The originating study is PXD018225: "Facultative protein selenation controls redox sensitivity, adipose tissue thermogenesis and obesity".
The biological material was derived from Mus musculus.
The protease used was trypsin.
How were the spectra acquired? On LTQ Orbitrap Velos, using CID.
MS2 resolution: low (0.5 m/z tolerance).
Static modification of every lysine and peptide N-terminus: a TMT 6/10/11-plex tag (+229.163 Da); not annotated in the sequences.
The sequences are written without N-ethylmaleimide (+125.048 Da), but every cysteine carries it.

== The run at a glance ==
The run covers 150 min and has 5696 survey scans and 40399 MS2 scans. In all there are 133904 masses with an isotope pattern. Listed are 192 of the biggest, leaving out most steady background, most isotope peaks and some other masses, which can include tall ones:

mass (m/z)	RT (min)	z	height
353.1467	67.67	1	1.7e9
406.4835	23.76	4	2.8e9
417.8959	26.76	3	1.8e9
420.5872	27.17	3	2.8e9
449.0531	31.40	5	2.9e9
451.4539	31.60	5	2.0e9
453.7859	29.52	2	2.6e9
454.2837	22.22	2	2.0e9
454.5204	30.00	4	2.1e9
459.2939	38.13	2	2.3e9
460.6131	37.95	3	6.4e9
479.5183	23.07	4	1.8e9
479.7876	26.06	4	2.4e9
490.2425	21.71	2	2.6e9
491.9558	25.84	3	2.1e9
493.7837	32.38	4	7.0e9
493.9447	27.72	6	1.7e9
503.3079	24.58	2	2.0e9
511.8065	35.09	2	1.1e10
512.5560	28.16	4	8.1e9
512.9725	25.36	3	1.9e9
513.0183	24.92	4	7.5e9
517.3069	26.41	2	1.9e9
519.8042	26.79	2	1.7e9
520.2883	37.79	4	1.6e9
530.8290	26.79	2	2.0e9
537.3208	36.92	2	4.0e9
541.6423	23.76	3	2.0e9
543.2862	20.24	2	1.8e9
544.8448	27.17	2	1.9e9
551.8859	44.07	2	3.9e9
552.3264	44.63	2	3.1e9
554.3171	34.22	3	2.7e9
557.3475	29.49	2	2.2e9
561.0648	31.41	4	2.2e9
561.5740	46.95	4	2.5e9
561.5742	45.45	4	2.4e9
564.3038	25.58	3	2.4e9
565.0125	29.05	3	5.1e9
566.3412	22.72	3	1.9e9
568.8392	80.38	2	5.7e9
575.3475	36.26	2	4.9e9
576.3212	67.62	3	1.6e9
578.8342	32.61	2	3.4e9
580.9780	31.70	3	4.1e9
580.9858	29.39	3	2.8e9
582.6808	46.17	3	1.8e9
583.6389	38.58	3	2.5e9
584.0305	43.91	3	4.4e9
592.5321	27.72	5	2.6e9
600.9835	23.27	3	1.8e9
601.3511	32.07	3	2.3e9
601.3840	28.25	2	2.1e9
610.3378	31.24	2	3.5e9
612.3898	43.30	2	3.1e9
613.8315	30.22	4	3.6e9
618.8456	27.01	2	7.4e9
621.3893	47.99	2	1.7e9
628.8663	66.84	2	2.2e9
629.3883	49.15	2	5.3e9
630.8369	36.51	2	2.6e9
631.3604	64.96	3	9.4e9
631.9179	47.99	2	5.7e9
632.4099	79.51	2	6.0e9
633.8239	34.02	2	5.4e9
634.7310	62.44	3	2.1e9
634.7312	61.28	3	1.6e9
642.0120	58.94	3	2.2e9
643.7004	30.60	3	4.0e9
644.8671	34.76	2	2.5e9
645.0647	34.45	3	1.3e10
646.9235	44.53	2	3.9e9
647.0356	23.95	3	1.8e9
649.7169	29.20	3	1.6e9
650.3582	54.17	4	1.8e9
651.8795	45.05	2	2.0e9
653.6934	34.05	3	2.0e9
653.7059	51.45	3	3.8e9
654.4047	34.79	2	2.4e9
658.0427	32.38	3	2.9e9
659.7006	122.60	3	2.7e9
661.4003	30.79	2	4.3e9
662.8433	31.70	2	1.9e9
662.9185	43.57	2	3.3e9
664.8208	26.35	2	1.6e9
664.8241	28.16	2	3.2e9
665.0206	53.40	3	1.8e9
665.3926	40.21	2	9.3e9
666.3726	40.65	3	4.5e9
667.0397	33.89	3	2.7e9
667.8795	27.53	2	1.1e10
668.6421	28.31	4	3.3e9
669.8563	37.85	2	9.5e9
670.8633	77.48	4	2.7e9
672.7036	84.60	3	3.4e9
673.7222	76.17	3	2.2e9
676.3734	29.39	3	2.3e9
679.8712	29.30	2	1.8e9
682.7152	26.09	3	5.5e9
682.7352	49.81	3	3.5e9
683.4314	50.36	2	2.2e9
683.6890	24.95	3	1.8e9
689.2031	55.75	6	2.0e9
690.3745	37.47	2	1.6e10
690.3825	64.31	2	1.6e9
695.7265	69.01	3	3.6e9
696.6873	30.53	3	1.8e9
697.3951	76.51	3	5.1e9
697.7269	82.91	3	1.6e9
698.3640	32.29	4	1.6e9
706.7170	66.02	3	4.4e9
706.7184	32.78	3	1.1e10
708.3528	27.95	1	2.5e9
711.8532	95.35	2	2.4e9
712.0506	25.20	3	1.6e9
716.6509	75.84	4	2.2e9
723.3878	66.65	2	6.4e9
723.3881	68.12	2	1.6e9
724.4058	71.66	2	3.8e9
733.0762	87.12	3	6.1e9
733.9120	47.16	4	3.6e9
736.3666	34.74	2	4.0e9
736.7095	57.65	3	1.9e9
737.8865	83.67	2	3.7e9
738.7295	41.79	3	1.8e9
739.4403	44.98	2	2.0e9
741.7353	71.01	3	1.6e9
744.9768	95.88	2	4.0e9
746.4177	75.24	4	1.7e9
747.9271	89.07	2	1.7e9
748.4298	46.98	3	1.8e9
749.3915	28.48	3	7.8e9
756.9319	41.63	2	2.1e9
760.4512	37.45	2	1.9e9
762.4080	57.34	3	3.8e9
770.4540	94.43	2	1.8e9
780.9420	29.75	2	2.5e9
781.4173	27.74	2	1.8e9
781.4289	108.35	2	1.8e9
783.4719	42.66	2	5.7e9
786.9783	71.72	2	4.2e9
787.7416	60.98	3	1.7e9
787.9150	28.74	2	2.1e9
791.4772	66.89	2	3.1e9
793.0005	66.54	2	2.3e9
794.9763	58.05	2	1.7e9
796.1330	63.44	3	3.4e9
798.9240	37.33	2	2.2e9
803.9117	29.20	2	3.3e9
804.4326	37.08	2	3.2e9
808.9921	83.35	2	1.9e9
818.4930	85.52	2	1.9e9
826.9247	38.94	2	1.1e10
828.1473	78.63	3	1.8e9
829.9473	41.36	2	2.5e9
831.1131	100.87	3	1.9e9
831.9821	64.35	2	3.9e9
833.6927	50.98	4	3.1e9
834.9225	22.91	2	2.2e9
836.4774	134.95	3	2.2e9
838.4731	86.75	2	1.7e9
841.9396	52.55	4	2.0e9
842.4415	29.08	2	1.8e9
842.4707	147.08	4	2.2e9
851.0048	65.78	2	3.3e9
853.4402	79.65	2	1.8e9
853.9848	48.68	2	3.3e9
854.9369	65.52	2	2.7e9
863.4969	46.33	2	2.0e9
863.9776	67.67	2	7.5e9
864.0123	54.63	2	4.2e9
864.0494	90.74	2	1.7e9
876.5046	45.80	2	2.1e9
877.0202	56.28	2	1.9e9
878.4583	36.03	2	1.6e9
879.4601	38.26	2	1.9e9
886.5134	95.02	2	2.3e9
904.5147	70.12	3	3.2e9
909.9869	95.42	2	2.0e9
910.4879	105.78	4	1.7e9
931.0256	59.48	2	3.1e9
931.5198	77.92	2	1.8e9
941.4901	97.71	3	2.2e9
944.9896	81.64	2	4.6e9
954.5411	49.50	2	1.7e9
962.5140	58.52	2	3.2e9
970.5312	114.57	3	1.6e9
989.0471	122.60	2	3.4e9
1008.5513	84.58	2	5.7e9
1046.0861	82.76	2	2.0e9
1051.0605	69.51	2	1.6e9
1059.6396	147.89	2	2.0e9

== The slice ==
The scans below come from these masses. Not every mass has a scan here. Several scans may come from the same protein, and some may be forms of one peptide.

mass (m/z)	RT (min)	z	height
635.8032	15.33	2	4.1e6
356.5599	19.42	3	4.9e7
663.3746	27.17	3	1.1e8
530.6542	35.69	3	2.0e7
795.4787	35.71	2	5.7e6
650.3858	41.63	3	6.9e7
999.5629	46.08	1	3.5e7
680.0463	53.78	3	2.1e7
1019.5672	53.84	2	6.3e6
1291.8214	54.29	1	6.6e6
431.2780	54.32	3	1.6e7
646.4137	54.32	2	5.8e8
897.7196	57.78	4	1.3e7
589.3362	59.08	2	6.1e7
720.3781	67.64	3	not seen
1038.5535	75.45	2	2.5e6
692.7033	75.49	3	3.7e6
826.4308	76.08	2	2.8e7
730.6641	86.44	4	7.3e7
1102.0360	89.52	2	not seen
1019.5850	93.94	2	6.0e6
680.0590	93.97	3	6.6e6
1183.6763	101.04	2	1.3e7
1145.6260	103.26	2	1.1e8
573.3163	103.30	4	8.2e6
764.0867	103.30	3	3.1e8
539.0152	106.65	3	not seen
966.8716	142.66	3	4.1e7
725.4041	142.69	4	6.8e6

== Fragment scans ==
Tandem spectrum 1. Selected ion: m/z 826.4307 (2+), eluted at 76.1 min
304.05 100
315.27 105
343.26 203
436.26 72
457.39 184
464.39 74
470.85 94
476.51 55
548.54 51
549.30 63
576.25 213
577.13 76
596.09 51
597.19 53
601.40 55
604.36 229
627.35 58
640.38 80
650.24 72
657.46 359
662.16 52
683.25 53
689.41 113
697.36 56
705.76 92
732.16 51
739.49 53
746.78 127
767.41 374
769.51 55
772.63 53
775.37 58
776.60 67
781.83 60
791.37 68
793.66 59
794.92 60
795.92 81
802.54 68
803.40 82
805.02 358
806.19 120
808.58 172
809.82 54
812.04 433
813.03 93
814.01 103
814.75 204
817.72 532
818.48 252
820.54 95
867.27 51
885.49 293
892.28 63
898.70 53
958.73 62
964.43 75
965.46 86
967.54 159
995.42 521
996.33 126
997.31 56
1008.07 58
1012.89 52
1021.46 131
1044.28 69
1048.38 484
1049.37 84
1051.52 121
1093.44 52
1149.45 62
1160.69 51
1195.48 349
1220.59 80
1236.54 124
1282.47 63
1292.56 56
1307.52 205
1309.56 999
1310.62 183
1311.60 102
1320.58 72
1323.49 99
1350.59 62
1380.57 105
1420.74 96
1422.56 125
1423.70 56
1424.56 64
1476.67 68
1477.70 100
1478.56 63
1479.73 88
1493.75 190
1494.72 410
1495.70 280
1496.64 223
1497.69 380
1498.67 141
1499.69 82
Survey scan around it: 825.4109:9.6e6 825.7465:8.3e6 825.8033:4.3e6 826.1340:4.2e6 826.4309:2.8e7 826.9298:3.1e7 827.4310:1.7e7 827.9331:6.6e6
Marked peaks: y7 = 657.46 | y8 = 885.49 | y9 = 1048.38 | y10 = 1195.48 | y11 = 1309.56 | b1 = 343.26 | b2 = 457.39 | b3 = 604.36 | b4 = 767.41 | b5 = 995.42 | b7 = 1149.45 | b8 = 1236.54 | b9 = 1307.52 | b10 = 1420.74 | b11 = 1477.70 | y7-NH3 = 640.38 | y8-H2O = 867.27 | y11-NH3 = 1292.56 | a1 = 315.27 | a3 = 576.25 | a4 = 739.49 | a5 = 967.54 | precursor-H2O++ = 817.72 | b5 M+1 = 996.33 | y9 M+1 = 1049.37 | y11 M+1 = 1310.62 | b11 M+1 = 1478.56
Plausible peptides:
- INFYCPGSALGR: 0.99
Protein: FACT complex subunit SPT16 (Supt16h, Q920B9)

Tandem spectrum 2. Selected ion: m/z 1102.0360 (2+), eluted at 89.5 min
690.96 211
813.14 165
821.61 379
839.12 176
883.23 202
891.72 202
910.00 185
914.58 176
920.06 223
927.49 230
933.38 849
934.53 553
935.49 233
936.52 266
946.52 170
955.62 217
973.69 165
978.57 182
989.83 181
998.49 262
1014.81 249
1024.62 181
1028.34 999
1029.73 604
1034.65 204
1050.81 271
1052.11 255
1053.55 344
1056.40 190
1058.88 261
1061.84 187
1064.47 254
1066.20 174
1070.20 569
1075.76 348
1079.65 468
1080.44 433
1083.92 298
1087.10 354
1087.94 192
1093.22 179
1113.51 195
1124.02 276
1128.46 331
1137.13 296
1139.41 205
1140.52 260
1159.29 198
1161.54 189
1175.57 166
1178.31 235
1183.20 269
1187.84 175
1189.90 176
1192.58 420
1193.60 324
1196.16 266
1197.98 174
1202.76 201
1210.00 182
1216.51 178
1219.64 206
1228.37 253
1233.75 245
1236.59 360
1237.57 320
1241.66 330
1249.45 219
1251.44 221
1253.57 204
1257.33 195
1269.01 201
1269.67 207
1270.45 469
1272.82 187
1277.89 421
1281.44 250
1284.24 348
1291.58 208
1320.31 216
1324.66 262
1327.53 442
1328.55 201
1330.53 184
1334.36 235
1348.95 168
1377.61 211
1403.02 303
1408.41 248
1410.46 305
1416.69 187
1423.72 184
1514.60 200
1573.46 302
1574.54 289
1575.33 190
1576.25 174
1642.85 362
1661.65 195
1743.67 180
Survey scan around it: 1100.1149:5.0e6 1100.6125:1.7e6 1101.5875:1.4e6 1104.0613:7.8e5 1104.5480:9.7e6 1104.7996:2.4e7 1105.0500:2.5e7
Marked peaks: none
Plausible peptides: unassigned

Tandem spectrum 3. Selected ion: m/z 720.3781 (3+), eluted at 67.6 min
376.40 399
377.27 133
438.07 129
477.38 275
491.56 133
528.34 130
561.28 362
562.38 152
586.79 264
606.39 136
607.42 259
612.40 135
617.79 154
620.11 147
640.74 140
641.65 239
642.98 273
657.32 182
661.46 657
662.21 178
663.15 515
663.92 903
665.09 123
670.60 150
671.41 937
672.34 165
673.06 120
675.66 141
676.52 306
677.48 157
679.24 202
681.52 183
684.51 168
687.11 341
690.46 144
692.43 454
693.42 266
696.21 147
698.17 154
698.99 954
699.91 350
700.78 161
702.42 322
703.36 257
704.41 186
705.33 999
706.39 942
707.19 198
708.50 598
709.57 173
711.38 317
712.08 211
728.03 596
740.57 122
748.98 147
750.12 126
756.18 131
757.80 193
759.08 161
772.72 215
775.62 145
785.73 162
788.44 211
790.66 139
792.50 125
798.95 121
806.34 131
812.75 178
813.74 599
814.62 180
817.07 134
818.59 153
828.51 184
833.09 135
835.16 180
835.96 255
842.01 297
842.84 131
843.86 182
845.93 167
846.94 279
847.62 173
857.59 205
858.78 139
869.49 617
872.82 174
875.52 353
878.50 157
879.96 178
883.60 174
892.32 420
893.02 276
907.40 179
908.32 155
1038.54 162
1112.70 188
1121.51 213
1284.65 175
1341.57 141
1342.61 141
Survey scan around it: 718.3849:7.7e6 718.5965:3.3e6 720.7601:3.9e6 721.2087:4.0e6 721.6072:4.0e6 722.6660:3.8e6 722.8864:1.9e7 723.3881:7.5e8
Marked peaks: y1 = 376.40 | y2 = 477.38 | y3 = 705.33 | y4 = 818.59 | y5 = 875.52 | y6 = 1038.54 | b6 = 907.40 | b8 = 1121.51 | b8++ = 561.28 | b9 = 1284.65 | b9++ = 642.98 | b10 = 1341.57 | b10++ = 671.41 | b11++ = 728.03 | b12++ = 842.01 | b13++ = 892.32 | y1 M+1 = 377.27 | b10 M+1 = 1342.61
Plausible peptides:
- IQESYGDVYGICTK: 0.99
Protein: Plasma membrane calcium-transporting ATPase 1 (Atp2b1, G5E829)

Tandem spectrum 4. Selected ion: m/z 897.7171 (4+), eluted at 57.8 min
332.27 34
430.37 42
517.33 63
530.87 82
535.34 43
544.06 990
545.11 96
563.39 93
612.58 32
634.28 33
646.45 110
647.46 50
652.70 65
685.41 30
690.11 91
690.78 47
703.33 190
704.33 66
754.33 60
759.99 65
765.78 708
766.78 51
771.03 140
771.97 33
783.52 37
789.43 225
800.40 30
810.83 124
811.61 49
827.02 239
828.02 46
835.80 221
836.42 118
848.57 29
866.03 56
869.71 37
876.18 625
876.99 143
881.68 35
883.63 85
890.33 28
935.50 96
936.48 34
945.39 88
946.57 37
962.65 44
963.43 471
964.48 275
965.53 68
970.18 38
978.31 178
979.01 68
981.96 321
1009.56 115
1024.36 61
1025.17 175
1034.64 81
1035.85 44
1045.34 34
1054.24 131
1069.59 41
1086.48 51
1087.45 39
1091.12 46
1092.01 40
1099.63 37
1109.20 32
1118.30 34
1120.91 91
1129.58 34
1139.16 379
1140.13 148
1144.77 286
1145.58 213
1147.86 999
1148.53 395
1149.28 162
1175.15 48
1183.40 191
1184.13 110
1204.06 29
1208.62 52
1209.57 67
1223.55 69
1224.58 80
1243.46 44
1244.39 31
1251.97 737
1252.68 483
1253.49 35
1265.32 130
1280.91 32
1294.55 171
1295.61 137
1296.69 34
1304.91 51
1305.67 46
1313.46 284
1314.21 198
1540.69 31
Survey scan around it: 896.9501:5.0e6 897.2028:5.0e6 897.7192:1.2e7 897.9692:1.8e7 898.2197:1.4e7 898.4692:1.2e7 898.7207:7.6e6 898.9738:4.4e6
Marked peaks: y5 = 563.39 | y9 = 1086.48 | y9++ = 544.06 | y14 = 1540.69 | y14++ = 771.03 | y16++ = 978.31 | y17++ = 1034.64 | y17+++ = 690.11 | y19++ = 1147.86 | y19+++ = 765.78 | y22++ = 1313.46 | y22+++ = 876.18 | y25+++ = 981.96 | b2 = 430.37 | b3 = 517.33 | b4 = 646.45 | b5 = 703.33 | b6 = 800.40 | b7 = 963.43 | b8++ = 530.87 | b9 = 1223.55 | b10 = 1294.55 | b20++ = 1251.97 | b5-H2O = 685.41 | b7-H2O = 945.39 | a7 = 935.50 | y20++ or y10-H2O = 1183.40 | b4 M+1 = 647.46 | b5 M+1 = 704.33 | b7-H2O M+1 = 946.57 | b7 M+1 = 964.48 | y9 M+1 = 1087.45 | b10 M+1 = 1295.61
Plausible peptides:
- SLSEGPYPYAPELGKPANGDFGYRPAGYR: 0.99
Protein: Tensin-2 (Tns2, Q8CGB6)

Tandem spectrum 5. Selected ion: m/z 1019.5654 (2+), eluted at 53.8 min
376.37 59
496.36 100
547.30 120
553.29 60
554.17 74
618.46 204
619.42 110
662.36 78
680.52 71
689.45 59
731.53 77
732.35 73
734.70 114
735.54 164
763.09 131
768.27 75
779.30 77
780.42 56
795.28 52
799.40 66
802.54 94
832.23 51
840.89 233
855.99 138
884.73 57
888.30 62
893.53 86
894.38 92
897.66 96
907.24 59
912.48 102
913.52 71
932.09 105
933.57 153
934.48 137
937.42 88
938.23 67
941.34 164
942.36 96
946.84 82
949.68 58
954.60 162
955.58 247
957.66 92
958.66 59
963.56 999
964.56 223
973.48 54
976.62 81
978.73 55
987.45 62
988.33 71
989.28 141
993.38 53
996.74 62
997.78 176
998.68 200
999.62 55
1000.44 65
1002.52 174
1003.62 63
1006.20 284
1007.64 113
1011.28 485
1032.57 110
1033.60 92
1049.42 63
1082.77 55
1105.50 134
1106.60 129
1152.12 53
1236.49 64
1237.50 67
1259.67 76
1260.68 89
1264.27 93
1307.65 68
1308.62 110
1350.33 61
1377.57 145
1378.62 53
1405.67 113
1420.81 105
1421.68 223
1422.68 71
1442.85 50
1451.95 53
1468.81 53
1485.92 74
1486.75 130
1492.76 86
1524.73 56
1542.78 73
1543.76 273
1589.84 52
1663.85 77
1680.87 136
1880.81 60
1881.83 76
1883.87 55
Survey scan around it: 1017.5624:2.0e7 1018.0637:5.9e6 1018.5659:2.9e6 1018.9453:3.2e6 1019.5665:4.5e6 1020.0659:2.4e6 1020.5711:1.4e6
Marked peaks: y1 = 376.37 | y3 = 547.30 | y4 = 618.46 | y5 = 731.53 | y6 = 802.54 | y7 = 933.57 | y8 = 1032.57 | y10 = 1259.67 | y12 = 1485.92 | y13 = 1542.78 | b2 = 496.36 | b3 = 553.29 | b5 = 779.30 | b6 = 893.53 | b8 = 1105.50 | b9 = 1236.49 | b10 = 1307.65 | b11 = 1420.81 | y12-NH3 = 1468.81 | y13-H2O = 1524.73 | y13-H2O++ = 763.09 | y4 M+1 = 619.42 | y8 M+1 = 1033.60
Plausible peptides:
- EHGPENIVMAIAGNK: 0.99
Protein: Ras-related protein Rab-31 (Rab31, Q921E2)

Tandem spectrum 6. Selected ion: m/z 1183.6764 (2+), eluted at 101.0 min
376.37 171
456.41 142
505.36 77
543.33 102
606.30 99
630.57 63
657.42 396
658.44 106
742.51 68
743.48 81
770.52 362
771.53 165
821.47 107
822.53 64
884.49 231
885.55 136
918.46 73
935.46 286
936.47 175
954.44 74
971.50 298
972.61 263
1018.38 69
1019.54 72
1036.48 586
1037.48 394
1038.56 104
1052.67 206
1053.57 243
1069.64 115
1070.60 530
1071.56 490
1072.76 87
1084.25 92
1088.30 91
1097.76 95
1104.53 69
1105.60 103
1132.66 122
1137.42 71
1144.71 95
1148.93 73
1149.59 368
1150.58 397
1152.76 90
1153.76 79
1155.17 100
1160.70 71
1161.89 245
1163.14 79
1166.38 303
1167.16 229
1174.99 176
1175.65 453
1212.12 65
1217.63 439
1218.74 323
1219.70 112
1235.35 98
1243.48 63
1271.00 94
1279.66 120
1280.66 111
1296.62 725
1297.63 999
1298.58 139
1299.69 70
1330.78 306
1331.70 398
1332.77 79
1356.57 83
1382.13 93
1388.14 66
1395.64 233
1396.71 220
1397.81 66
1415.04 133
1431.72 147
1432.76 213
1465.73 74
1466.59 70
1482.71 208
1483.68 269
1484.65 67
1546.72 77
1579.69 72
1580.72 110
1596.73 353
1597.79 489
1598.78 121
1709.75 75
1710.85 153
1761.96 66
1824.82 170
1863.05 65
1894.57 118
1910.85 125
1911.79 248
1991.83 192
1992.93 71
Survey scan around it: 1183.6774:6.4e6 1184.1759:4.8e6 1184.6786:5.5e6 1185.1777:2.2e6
Marked peaks: y1 = 376.37 | y2 = 505.36 | y3 = 606.30 | y5 = 821.47 | y6 = 935.46 | y7 = 1036.48 | y8 = 1149.59 | y9 = 1296.62 | y10 = 1395.64 | y11 = 1482.71 | y12 = 1596.73 | y13 = 1709.75 | y15 = 1910.85 | b2 = 456.41 | b3 = 543.33 | b4 = 657.42 | b5 = 770.52 | b6 = 884.49 | b7 = 971.50 | b8 = 1070.60 | b9 = 1217.63 | b10 = 1330.78 | b11 = 1431.72 | y6-NH3 = 918.46 | y7-NH3 = 1019.54 | y8-NH3 = 1132.66 | y9-NH3 = 1279.66 | y11-NH3 = 1465.73 | y12-NH3 = 1579.69 | b7-NH3 = 954.44 | b8-H2O = 1052.67 | b8-NH3 = 1053.57 | a5 = 742.51 | precursor-NH3++ = 1175.65 | b4 M+1 = 658.44 | b5 M+1 = 771.53 | y5 M+1 = 822.53 | b6 M+1 = 885.55 | y6 M+1 = 936.47 | y7 M+1 = 1037.48 | b9 M+1 = 1218.74 | y9-NH3 M+1 = 1280.66 | y10 M+1 = 1396.71 | y11-NH3 M+1 = 1466.59
Plausible peptides:
- LLSNINSVFLTNTNTEK: 0.99
Protein: Adhesion G protein-coupled receptor E5 (Adgre5, Q9Z0M6)

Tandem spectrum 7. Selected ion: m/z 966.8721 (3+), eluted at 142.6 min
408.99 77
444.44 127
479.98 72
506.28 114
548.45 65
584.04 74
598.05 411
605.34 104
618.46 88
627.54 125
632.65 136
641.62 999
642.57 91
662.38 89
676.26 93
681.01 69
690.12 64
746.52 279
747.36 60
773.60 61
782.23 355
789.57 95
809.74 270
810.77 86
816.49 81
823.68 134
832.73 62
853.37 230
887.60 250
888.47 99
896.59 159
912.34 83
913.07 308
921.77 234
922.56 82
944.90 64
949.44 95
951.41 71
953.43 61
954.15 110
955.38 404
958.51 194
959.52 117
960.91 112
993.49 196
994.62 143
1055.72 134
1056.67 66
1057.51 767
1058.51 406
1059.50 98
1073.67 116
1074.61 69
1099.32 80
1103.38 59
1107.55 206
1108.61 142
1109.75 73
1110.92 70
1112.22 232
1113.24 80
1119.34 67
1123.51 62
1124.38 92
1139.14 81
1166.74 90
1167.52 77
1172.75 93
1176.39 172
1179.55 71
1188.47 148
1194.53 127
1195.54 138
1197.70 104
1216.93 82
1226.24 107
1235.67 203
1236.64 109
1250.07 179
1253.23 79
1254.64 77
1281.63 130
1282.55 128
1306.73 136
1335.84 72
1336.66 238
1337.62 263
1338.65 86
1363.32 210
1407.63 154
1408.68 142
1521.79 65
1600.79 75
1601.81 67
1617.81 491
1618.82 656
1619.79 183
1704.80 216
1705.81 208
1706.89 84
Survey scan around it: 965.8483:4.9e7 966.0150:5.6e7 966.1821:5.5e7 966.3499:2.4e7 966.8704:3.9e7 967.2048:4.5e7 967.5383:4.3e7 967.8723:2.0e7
Marked peaks: y5 = 676.26 | y6 = 789.57 | y8 = 993.49 | y9 = 1107.55 | y10 = 1235.67 | y10++ = 618.46 | y11 = 1336.66 | y12 = 1407.63 | y14 = 1617.81 | y15 = 1704.80 | y15++ = 853.37 | y16++ = 921.77 | y21++ = 1119.34 | b2 = 506.28 | b3 = 605.34 | b4 = 662.38 | b6 = 816.49 | b8 = 958.51 | b9 = 1057.51 | b10 = 1194.53 | b10++ = 598.05 | b11 = 1281.63 | b14++ = 782.23 | b16++ = 896.59 | b17++ = 953.43 | b19++ = 1055.72 | b20++ = 1112.22 | b21++ = 1176.39 | b22++ = 1250.07 | y14-NH3 = 1600.79 | b12-H2O++ = 681.01 | b11++ or y17-H2O+++ = 641.62 | b13++ or y21+++ = 746.52 | b16-H2O++ or b7 = 887.60 | precursor-H2O+++ = 960.91 | b8 M+1 = 959.52 | y8 M+1 = 994.62 | b9 M+1 = 1058.51 | y9 M+1 = 1108.61 | y10 M+1 = 1236.64 | b11 M+1 = 1282.55 | y12 M+1 = 1408.68 | y14-NH3 M+1 = 1601.81 | y15 M+1 = 1705.81
Plausible peptides:
- FEVGPGAAVHSPLATQNGFLQFLLR: 0.99
Protein: MKIAA4127 protein (Bltp3a, Q570Z6)

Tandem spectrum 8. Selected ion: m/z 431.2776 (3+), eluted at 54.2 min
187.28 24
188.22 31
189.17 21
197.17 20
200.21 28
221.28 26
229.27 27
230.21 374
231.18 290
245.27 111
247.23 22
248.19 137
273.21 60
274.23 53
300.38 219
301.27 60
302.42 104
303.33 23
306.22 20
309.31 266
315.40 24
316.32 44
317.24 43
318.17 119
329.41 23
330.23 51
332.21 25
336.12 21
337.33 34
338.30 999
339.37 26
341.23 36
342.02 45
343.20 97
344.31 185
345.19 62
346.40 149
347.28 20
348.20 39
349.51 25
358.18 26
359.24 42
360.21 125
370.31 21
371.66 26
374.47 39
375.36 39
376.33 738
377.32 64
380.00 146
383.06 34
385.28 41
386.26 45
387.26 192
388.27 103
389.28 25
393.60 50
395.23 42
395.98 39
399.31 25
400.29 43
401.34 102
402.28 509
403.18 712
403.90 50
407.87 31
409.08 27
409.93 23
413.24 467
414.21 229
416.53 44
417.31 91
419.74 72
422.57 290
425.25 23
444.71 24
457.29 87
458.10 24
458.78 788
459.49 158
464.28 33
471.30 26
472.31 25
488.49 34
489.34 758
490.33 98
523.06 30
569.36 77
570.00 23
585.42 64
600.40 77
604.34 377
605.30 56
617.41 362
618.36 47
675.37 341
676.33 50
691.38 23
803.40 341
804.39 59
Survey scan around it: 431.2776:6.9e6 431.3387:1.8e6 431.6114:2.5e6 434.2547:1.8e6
Marked peaks: y1 = 376.33 | y2 = 489.34 | y2++ = 245.27 | y3 = 617.41 | y3++ = 309.31 | b1 = 343.20 | b2 = 457.29 | b3 = 604.34 | b4 = 675.37 | b4++ = 338.30 | b5 = 803.40 | b5++ = 402.28 | b6++ = 458.78 | y1 M+1 = 377.32 | b2 M+1 = 458.10 | y2 M+1 = 490.33 | b3 M+1 = 605.30 | y3 M+1 = 618.36 | b4 M+1 = 676.33 | b5 M+1 = 804.39
Plausible peptides:
- LNFAQLK: 0.85

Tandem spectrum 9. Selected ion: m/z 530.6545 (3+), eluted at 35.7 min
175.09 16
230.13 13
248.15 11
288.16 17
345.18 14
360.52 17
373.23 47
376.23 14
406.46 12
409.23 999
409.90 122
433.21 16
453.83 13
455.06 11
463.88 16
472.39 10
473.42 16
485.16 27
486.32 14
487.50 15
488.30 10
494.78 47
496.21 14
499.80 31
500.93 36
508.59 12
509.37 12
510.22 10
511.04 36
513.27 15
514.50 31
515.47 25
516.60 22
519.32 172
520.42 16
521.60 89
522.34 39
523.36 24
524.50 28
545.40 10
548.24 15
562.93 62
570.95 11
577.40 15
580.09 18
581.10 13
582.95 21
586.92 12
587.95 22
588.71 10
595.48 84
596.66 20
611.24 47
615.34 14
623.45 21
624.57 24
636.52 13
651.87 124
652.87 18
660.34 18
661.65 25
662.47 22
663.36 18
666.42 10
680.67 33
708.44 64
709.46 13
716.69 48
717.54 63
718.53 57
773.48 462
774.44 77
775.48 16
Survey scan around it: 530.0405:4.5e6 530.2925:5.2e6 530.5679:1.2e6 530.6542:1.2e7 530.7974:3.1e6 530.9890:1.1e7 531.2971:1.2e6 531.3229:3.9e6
Marked peaks: y7 = 773.48 | y9++ = 623.45 | b3++ = 409.23 | b6++ = 521.60 | b7++ = 595.48 | b8++ = 651.87 | b9++ = 708.44 | y7 M+1 = 774.44
Plausible peptides:
- DKDPGAFLIR: 0.99
Protein: Tensin-2 (Tns2, Q8CGB6)

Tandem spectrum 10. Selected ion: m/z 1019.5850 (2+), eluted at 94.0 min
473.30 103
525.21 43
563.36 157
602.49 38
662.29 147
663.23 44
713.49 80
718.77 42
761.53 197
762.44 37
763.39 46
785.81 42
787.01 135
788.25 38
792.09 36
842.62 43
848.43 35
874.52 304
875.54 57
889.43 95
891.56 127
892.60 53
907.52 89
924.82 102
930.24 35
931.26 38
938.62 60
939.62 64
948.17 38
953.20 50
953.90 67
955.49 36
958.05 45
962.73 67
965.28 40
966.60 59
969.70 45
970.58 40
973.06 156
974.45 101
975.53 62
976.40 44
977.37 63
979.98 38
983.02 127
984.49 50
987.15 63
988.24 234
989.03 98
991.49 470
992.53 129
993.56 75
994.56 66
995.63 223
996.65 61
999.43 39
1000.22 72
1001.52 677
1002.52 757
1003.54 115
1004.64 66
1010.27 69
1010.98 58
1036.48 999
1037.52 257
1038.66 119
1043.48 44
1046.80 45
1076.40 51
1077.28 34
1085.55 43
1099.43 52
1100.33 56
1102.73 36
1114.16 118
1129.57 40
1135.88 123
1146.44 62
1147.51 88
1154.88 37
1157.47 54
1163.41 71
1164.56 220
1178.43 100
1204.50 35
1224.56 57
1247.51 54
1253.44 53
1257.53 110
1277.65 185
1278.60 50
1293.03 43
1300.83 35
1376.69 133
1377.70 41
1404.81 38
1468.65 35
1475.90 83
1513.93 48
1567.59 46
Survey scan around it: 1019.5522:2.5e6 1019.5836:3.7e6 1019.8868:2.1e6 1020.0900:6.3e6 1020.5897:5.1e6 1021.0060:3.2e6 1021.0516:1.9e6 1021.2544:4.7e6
Marked peaks: y6 = 713.49 | y9 = 1036.48 | y10 = 1164.56 | y11 = 1277.65 | y12 = 1376.69 | y13 = 1475.90 | b3 = 563.36 | b4 = 662.29 | b5 = 761.53 | b6 = 874.52 | b7 = 1002.52 | y10-NH3 = 1147.51 | b7-H2O = 984.49 | a7 = 974.45 | b4 M+1 = 663.23 | b5 M+1 = 762.44 | b6 M+1 = 875.54 | b7 M+1 = 1003.54 | y9 M+1 = 1037.52 | y11 M+1 = 1278.60 | y12 M+1 = 1377.70
Plausible peptides:
- FGEVVLQPPELTVQPR: 0.99
Protein: Coiled-coil domain-containing protein 137 (Ccdc137, Q8R0K4)

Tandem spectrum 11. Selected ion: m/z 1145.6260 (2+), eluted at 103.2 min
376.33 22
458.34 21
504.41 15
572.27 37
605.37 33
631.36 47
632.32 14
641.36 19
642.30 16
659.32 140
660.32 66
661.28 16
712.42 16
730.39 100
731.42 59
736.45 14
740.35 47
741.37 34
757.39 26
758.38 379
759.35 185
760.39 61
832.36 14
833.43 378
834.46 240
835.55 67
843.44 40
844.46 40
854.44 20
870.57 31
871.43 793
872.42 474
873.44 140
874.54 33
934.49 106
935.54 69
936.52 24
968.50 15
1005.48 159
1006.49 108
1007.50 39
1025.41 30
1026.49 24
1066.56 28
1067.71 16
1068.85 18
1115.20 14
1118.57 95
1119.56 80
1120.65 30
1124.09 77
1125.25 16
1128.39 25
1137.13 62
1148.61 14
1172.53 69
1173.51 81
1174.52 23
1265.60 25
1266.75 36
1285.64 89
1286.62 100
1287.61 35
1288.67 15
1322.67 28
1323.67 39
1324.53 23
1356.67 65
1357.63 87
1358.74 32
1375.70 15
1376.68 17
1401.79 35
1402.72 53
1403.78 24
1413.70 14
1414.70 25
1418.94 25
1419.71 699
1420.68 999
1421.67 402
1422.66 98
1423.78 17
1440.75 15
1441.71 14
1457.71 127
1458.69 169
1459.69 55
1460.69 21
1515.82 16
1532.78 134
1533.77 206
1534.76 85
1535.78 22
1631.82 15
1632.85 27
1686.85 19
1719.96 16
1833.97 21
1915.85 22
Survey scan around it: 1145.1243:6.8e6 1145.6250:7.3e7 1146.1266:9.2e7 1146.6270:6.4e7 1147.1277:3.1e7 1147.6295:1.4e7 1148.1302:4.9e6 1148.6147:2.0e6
Marked peaks: y1 = 376.33 | y3 = 605.37 | y4 = 736.45 | y5 = 833.43 | y6 = 934.49 | y7 = 1005.48 | y8 = 1118.57 | y9 = 1265.60 | y10 = 1322.67 | y11 = 1419.71 | y12 = 1532.78 | b1 = 458.34 | b2 = 572.27 | b3 = 659.32 | b4 = 758.38 | b5 = 871.43 | b6 = 968.50 | b7 = 1025.41 | b8 = 1172.53 | b9 = 1285.64 | b10 = 1356.67 | b11 = 1457.71 | y11-H2O = 1401.79 | y11-NH3 = 1402.72 | b4-H2O = 740.35 | b5-NH3 = 854.44 | b11-NH3 = 1440.75 | a3 = 631.36 | a4 = 730.39 | a5 = 843.44 | b3 M+1 = 660.32 | b4 M+1 = 759.35 | y5 M+1 = 834.46 | b5 M+1 = 872.42 | y6 M+1 = 935.54 | y7 M+1 = 1006.49 | b7 M+1 = 1026.49 | y8 M+1 = 1119.56 | y11-NH3 M+1 = 1403.78 | b11-NH3 M+1 = 1441.71
Plausible peptides:
- CNSVLPGFIATPMTQK: 0.99
Protein: (3R)-3-hydroxyacyl-CoA dehydrogenase (Hsd17b8, P50171)

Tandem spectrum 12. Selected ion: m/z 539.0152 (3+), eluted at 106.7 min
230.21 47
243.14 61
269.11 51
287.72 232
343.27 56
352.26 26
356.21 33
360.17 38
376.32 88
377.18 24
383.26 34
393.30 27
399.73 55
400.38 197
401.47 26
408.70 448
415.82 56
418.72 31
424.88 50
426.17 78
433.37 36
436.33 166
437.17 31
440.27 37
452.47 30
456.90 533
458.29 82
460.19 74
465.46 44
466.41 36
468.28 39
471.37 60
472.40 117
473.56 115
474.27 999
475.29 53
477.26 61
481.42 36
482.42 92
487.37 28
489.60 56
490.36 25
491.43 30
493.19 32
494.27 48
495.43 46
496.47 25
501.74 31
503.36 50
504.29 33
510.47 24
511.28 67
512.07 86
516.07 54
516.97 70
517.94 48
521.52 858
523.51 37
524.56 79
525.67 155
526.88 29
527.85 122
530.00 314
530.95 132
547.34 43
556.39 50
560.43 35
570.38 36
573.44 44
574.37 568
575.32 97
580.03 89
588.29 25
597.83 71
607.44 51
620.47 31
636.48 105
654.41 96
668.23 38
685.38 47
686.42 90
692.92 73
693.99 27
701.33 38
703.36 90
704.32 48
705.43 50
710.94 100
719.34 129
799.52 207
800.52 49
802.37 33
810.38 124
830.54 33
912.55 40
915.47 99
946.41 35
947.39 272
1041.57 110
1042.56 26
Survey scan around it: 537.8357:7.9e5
Marked peaks: y1 = 376.32 | y2 = 477.26 | y3 = 574.37 | y4 = 703.36 | y5++ = 408.70 | b2 = 474.27 | b3 = 573.44 | b4 = 686.42 | b5 = 799.52 | b6++ = 456.90 | b7 = 1041.57 | b7++ = 521.52 | b2 M+1 = 475.29 | y3 M+1 = 575.32 | y4 M+1 = 704.32 | b5 M+1 = 800.52
Plausible peptides:
- FPVLILEPTK: 0.99
Protein: Mitogen-activated protein kinase kinase kinase 5 (Map3k5, O35099)

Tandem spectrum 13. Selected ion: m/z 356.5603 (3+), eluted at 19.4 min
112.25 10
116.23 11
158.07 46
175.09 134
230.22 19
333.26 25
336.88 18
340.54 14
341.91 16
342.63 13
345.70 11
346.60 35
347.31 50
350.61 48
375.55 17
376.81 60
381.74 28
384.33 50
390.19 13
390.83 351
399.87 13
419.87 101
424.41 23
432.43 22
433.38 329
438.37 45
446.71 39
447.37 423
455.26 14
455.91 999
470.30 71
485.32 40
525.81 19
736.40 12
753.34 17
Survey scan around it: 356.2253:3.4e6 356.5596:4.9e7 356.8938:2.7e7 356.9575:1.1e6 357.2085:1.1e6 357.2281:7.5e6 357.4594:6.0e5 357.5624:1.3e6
Marked peaks: none
Plausible peptides: no confident match

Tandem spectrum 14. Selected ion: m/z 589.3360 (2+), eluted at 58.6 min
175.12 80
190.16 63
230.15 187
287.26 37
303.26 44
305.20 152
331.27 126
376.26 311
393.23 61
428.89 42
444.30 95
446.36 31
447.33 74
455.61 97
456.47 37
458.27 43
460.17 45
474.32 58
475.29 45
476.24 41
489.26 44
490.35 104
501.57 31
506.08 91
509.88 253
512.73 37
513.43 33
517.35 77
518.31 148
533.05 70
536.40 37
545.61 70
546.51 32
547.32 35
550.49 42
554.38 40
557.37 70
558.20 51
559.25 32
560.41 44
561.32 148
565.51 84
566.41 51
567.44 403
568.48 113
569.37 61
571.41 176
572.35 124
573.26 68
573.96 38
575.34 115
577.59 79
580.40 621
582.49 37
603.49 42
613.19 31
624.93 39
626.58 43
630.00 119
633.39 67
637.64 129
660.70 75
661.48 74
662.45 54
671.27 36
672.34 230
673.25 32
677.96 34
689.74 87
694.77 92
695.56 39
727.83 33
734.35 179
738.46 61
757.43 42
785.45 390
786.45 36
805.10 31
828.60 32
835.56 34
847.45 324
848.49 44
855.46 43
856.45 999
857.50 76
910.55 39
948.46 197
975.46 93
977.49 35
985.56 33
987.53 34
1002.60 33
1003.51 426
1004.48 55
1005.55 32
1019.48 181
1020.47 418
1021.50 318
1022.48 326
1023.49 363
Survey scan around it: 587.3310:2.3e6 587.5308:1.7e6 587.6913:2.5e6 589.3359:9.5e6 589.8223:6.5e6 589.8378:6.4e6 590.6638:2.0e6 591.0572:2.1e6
Marked peaks: y1 = 175.12 | y3 = 393.23 | y5 = 734.35 | y6 = 847.45 | b1 = 331.27 | b2 = 444.30 | b3 = 672.34 | b4 = 785.45 | b5 = 856.45 | b6 = 1003.51 | y2-NH3 = 305.20 | y4-NH3 = 489.26 | b6-H2O = 985.56 | a1 = 303.26 | a4 = 757.43 | precursor-H2O++ = 580.40 | b3 M+1 = 673.25 | b4 M+1 = 786.45 | y6 M+1 = 848.49 | b5 M+1 = 857.50 | b6 M+1 = 1004.48
Plausible peptides:
- TICLAFR: 0.99
Protein: Plasma membrane calcium-transporting ATPase 1 (Atp2b1, G5E829)

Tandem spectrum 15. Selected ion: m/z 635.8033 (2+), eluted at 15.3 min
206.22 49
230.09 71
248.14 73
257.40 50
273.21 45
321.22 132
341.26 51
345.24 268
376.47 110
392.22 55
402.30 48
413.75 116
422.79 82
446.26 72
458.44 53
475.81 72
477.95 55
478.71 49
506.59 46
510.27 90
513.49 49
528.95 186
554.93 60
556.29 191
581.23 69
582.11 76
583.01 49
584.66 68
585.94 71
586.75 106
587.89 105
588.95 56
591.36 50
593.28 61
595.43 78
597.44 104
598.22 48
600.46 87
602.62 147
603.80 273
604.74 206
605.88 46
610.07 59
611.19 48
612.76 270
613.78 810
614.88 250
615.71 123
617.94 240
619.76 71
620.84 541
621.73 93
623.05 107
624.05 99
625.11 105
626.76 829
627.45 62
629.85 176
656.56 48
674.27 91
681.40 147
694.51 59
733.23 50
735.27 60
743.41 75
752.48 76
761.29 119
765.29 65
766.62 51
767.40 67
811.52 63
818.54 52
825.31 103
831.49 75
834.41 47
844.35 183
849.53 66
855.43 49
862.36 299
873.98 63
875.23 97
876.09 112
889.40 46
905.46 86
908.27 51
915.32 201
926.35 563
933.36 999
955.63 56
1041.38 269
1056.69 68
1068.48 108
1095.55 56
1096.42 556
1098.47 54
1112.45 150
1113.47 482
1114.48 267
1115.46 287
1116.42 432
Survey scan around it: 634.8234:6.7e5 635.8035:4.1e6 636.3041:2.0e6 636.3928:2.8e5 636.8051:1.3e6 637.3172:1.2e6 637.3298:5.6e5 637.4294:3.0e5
Marked peaks: y4 = 510.27 | y6 = 825.31 | y7 = 926.35 | b1 = 345.24 | b2 = 446.26 | b3 = 674.27 | b4 = 761.29 | b5 = 862.36 | b6 = 933.36 | b7 = 1096.42 | y3-NH3 = 392.22 | y7-H2O = 908.27 | b5-H2O = 844.35 | b6-H2O = 915.32 | a7 = 1068.48 | precursor-H2O++ = 626.76
Plausible peptides:
- DTCSTAYR: 0.99
Protein: Exocyst complex component 4 (Exoc4, O35382)

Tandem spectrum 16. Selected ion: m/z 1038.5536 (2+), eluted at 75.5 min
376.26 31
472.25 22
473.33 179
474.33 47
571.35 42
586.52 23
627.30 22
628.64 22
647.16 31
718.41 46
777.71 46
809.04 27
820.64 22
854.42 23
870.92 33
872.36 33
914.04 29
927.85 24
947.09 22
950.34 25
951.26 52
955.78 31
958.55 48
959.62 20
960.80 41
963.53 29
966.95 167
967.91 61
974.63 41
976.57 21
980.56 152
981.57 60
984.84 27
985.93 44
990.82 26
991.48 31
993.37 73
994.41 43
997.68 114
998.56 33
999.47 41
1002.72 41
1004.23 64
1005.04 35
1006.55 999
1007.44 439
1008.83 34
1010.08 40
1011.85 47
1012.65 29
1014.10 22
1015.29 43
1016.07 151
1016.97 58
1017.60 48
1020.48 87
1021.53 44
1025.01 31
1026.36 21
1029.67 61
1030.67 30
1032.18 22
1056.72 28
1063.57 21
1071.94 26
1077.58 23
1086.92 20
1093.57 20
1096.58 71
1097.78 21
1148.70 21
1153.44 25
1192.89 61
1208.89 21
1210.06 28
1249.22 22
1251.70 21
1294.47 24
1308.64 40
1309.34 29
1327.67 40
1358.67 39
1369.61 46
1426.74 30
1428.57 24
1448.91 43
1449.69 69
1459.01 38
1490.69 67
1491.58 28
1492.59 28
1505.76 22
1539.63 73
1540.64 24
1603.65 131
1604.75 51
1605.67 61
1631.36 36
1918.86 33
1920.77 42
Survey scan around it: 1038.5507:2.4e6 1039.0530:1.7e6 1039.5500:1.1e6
Marked peaks: y1 = 376.26 | y2 = 473.33 | y3 = 586.52 | y5 = 820.64 | y7 = 1096.58 | y9 = 1358.67 | y10 = 1505.76 | b2 = 472.25 | b3 = 571.35 | b4 = 718.41 | b6 = 980.56 | b9 = 1327.67 | b10 = 1490.69 | b11 = 1603.65 | b6-NH3 = 963.53 | y2 M+1 = 474.33 | b6 M+1 = 981.57 | y7 M+1 = 1097.78 | b10 M+1 = 1491.58
Plausible peptides:
- QNVFFDM(+15.99)EAYLPK: 0.90
Protein: Transmembrane protein 120B (Tmem120b, Q3TA38)

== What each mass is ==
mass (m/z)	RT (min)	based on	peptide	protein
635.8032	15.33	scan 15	DTCSTAYR	Exoc4
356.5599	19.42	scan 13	unknown	-
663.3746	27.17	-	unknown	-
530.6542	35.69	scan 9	DKDPGAFLIR	Tns2
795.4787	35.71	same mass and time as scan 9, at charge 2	DKDPGAFLIR	Tns2
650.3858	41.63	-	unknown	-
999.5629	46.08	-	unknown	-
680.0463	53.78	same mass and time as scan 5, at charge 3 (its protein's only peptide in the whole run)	EHGPENIVMAIAGNK	Rab31 (rests on one peptide)
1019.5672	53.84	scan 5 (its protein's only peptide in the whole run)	EHGPENIVMAIAGNK	Rab31 (rests on one peptide)
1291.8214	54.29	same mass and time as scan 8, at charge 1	LNFAQLK	-
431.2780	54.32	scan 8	LNFAQLK	-
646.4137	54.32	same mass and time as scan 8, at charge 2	LNFAQLK	-
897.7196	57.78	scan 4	SLSEGPYPYAPELGKPANGDFGYRPAGYR	Tns2
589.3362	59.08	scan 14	TICLAFR	Atp2b1
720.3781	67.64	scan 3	IQESYGDVYGICTK	Atp2b1
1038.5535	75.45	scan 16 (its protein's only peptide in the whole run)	QNVFFDM(+15.99)EAYLPK	Tmem120b (rests on one peptide)
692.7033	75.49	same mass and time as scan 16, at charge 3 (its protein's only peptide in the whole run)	QNVFFDM(+15.99)EAYLPK	Tmem120b (rests on one peptide)
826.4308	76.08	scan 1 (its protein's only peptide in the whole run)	INFYCPGSALGR	Supt16h (rests on one peptide)
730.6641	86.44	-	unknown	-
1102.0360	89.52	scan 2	unknown	-
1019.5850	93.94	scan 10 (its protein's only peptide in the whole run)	FGEVVLQPPELTVQPR	Ccdc137 (rests on one peptide)
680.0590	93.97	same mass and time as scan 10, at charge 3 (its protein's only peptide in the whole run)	FGEVVLQPPELTVQPR	Ccdc137 (rests on one peptide)
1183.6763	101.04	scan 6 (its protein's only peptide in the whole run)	LLSNINSVFLTNTNTEK	Adgre5 (rests on one peptide)
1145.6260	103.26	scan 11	CNSVLPGFIATPMTQK	Hsd17b8
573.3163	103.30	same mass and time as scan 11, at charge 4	CNSVLPGFIATPMTQK	Hsd17b8
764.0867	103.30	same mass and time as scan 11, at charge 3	CNSVLPGFIATPMTQK	Hsd17b8
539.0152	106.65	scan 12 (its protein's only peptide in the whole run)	FPVLILEPTK	Map3k5 (rests on one peptide)
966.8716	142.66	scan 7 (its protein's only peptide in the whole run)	FEVGPGAAVHSPLATQNGFLQFLLR	Bltp3a (rests on one peptide)
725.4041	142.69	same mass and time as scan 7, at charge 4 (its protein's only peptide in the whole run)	FEVGPGAAVHSPLATQNGFLQFLLR	Bltp3a (rests on one peptide)

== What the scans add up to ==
- Scans 3 and 14: 2 peptides of Plasma membrane calcium-transporting ATPase 1 (Atp2b1, G5E829). These scans cover residues 49-62 and 647-653 of its 1220 residues.
- Scans 4 and 9: 2 peptides of Tensin-2 (Tns2, Q8CGB6). These scans cover residues 646-674 and 1147-1156 of its 1400 residues.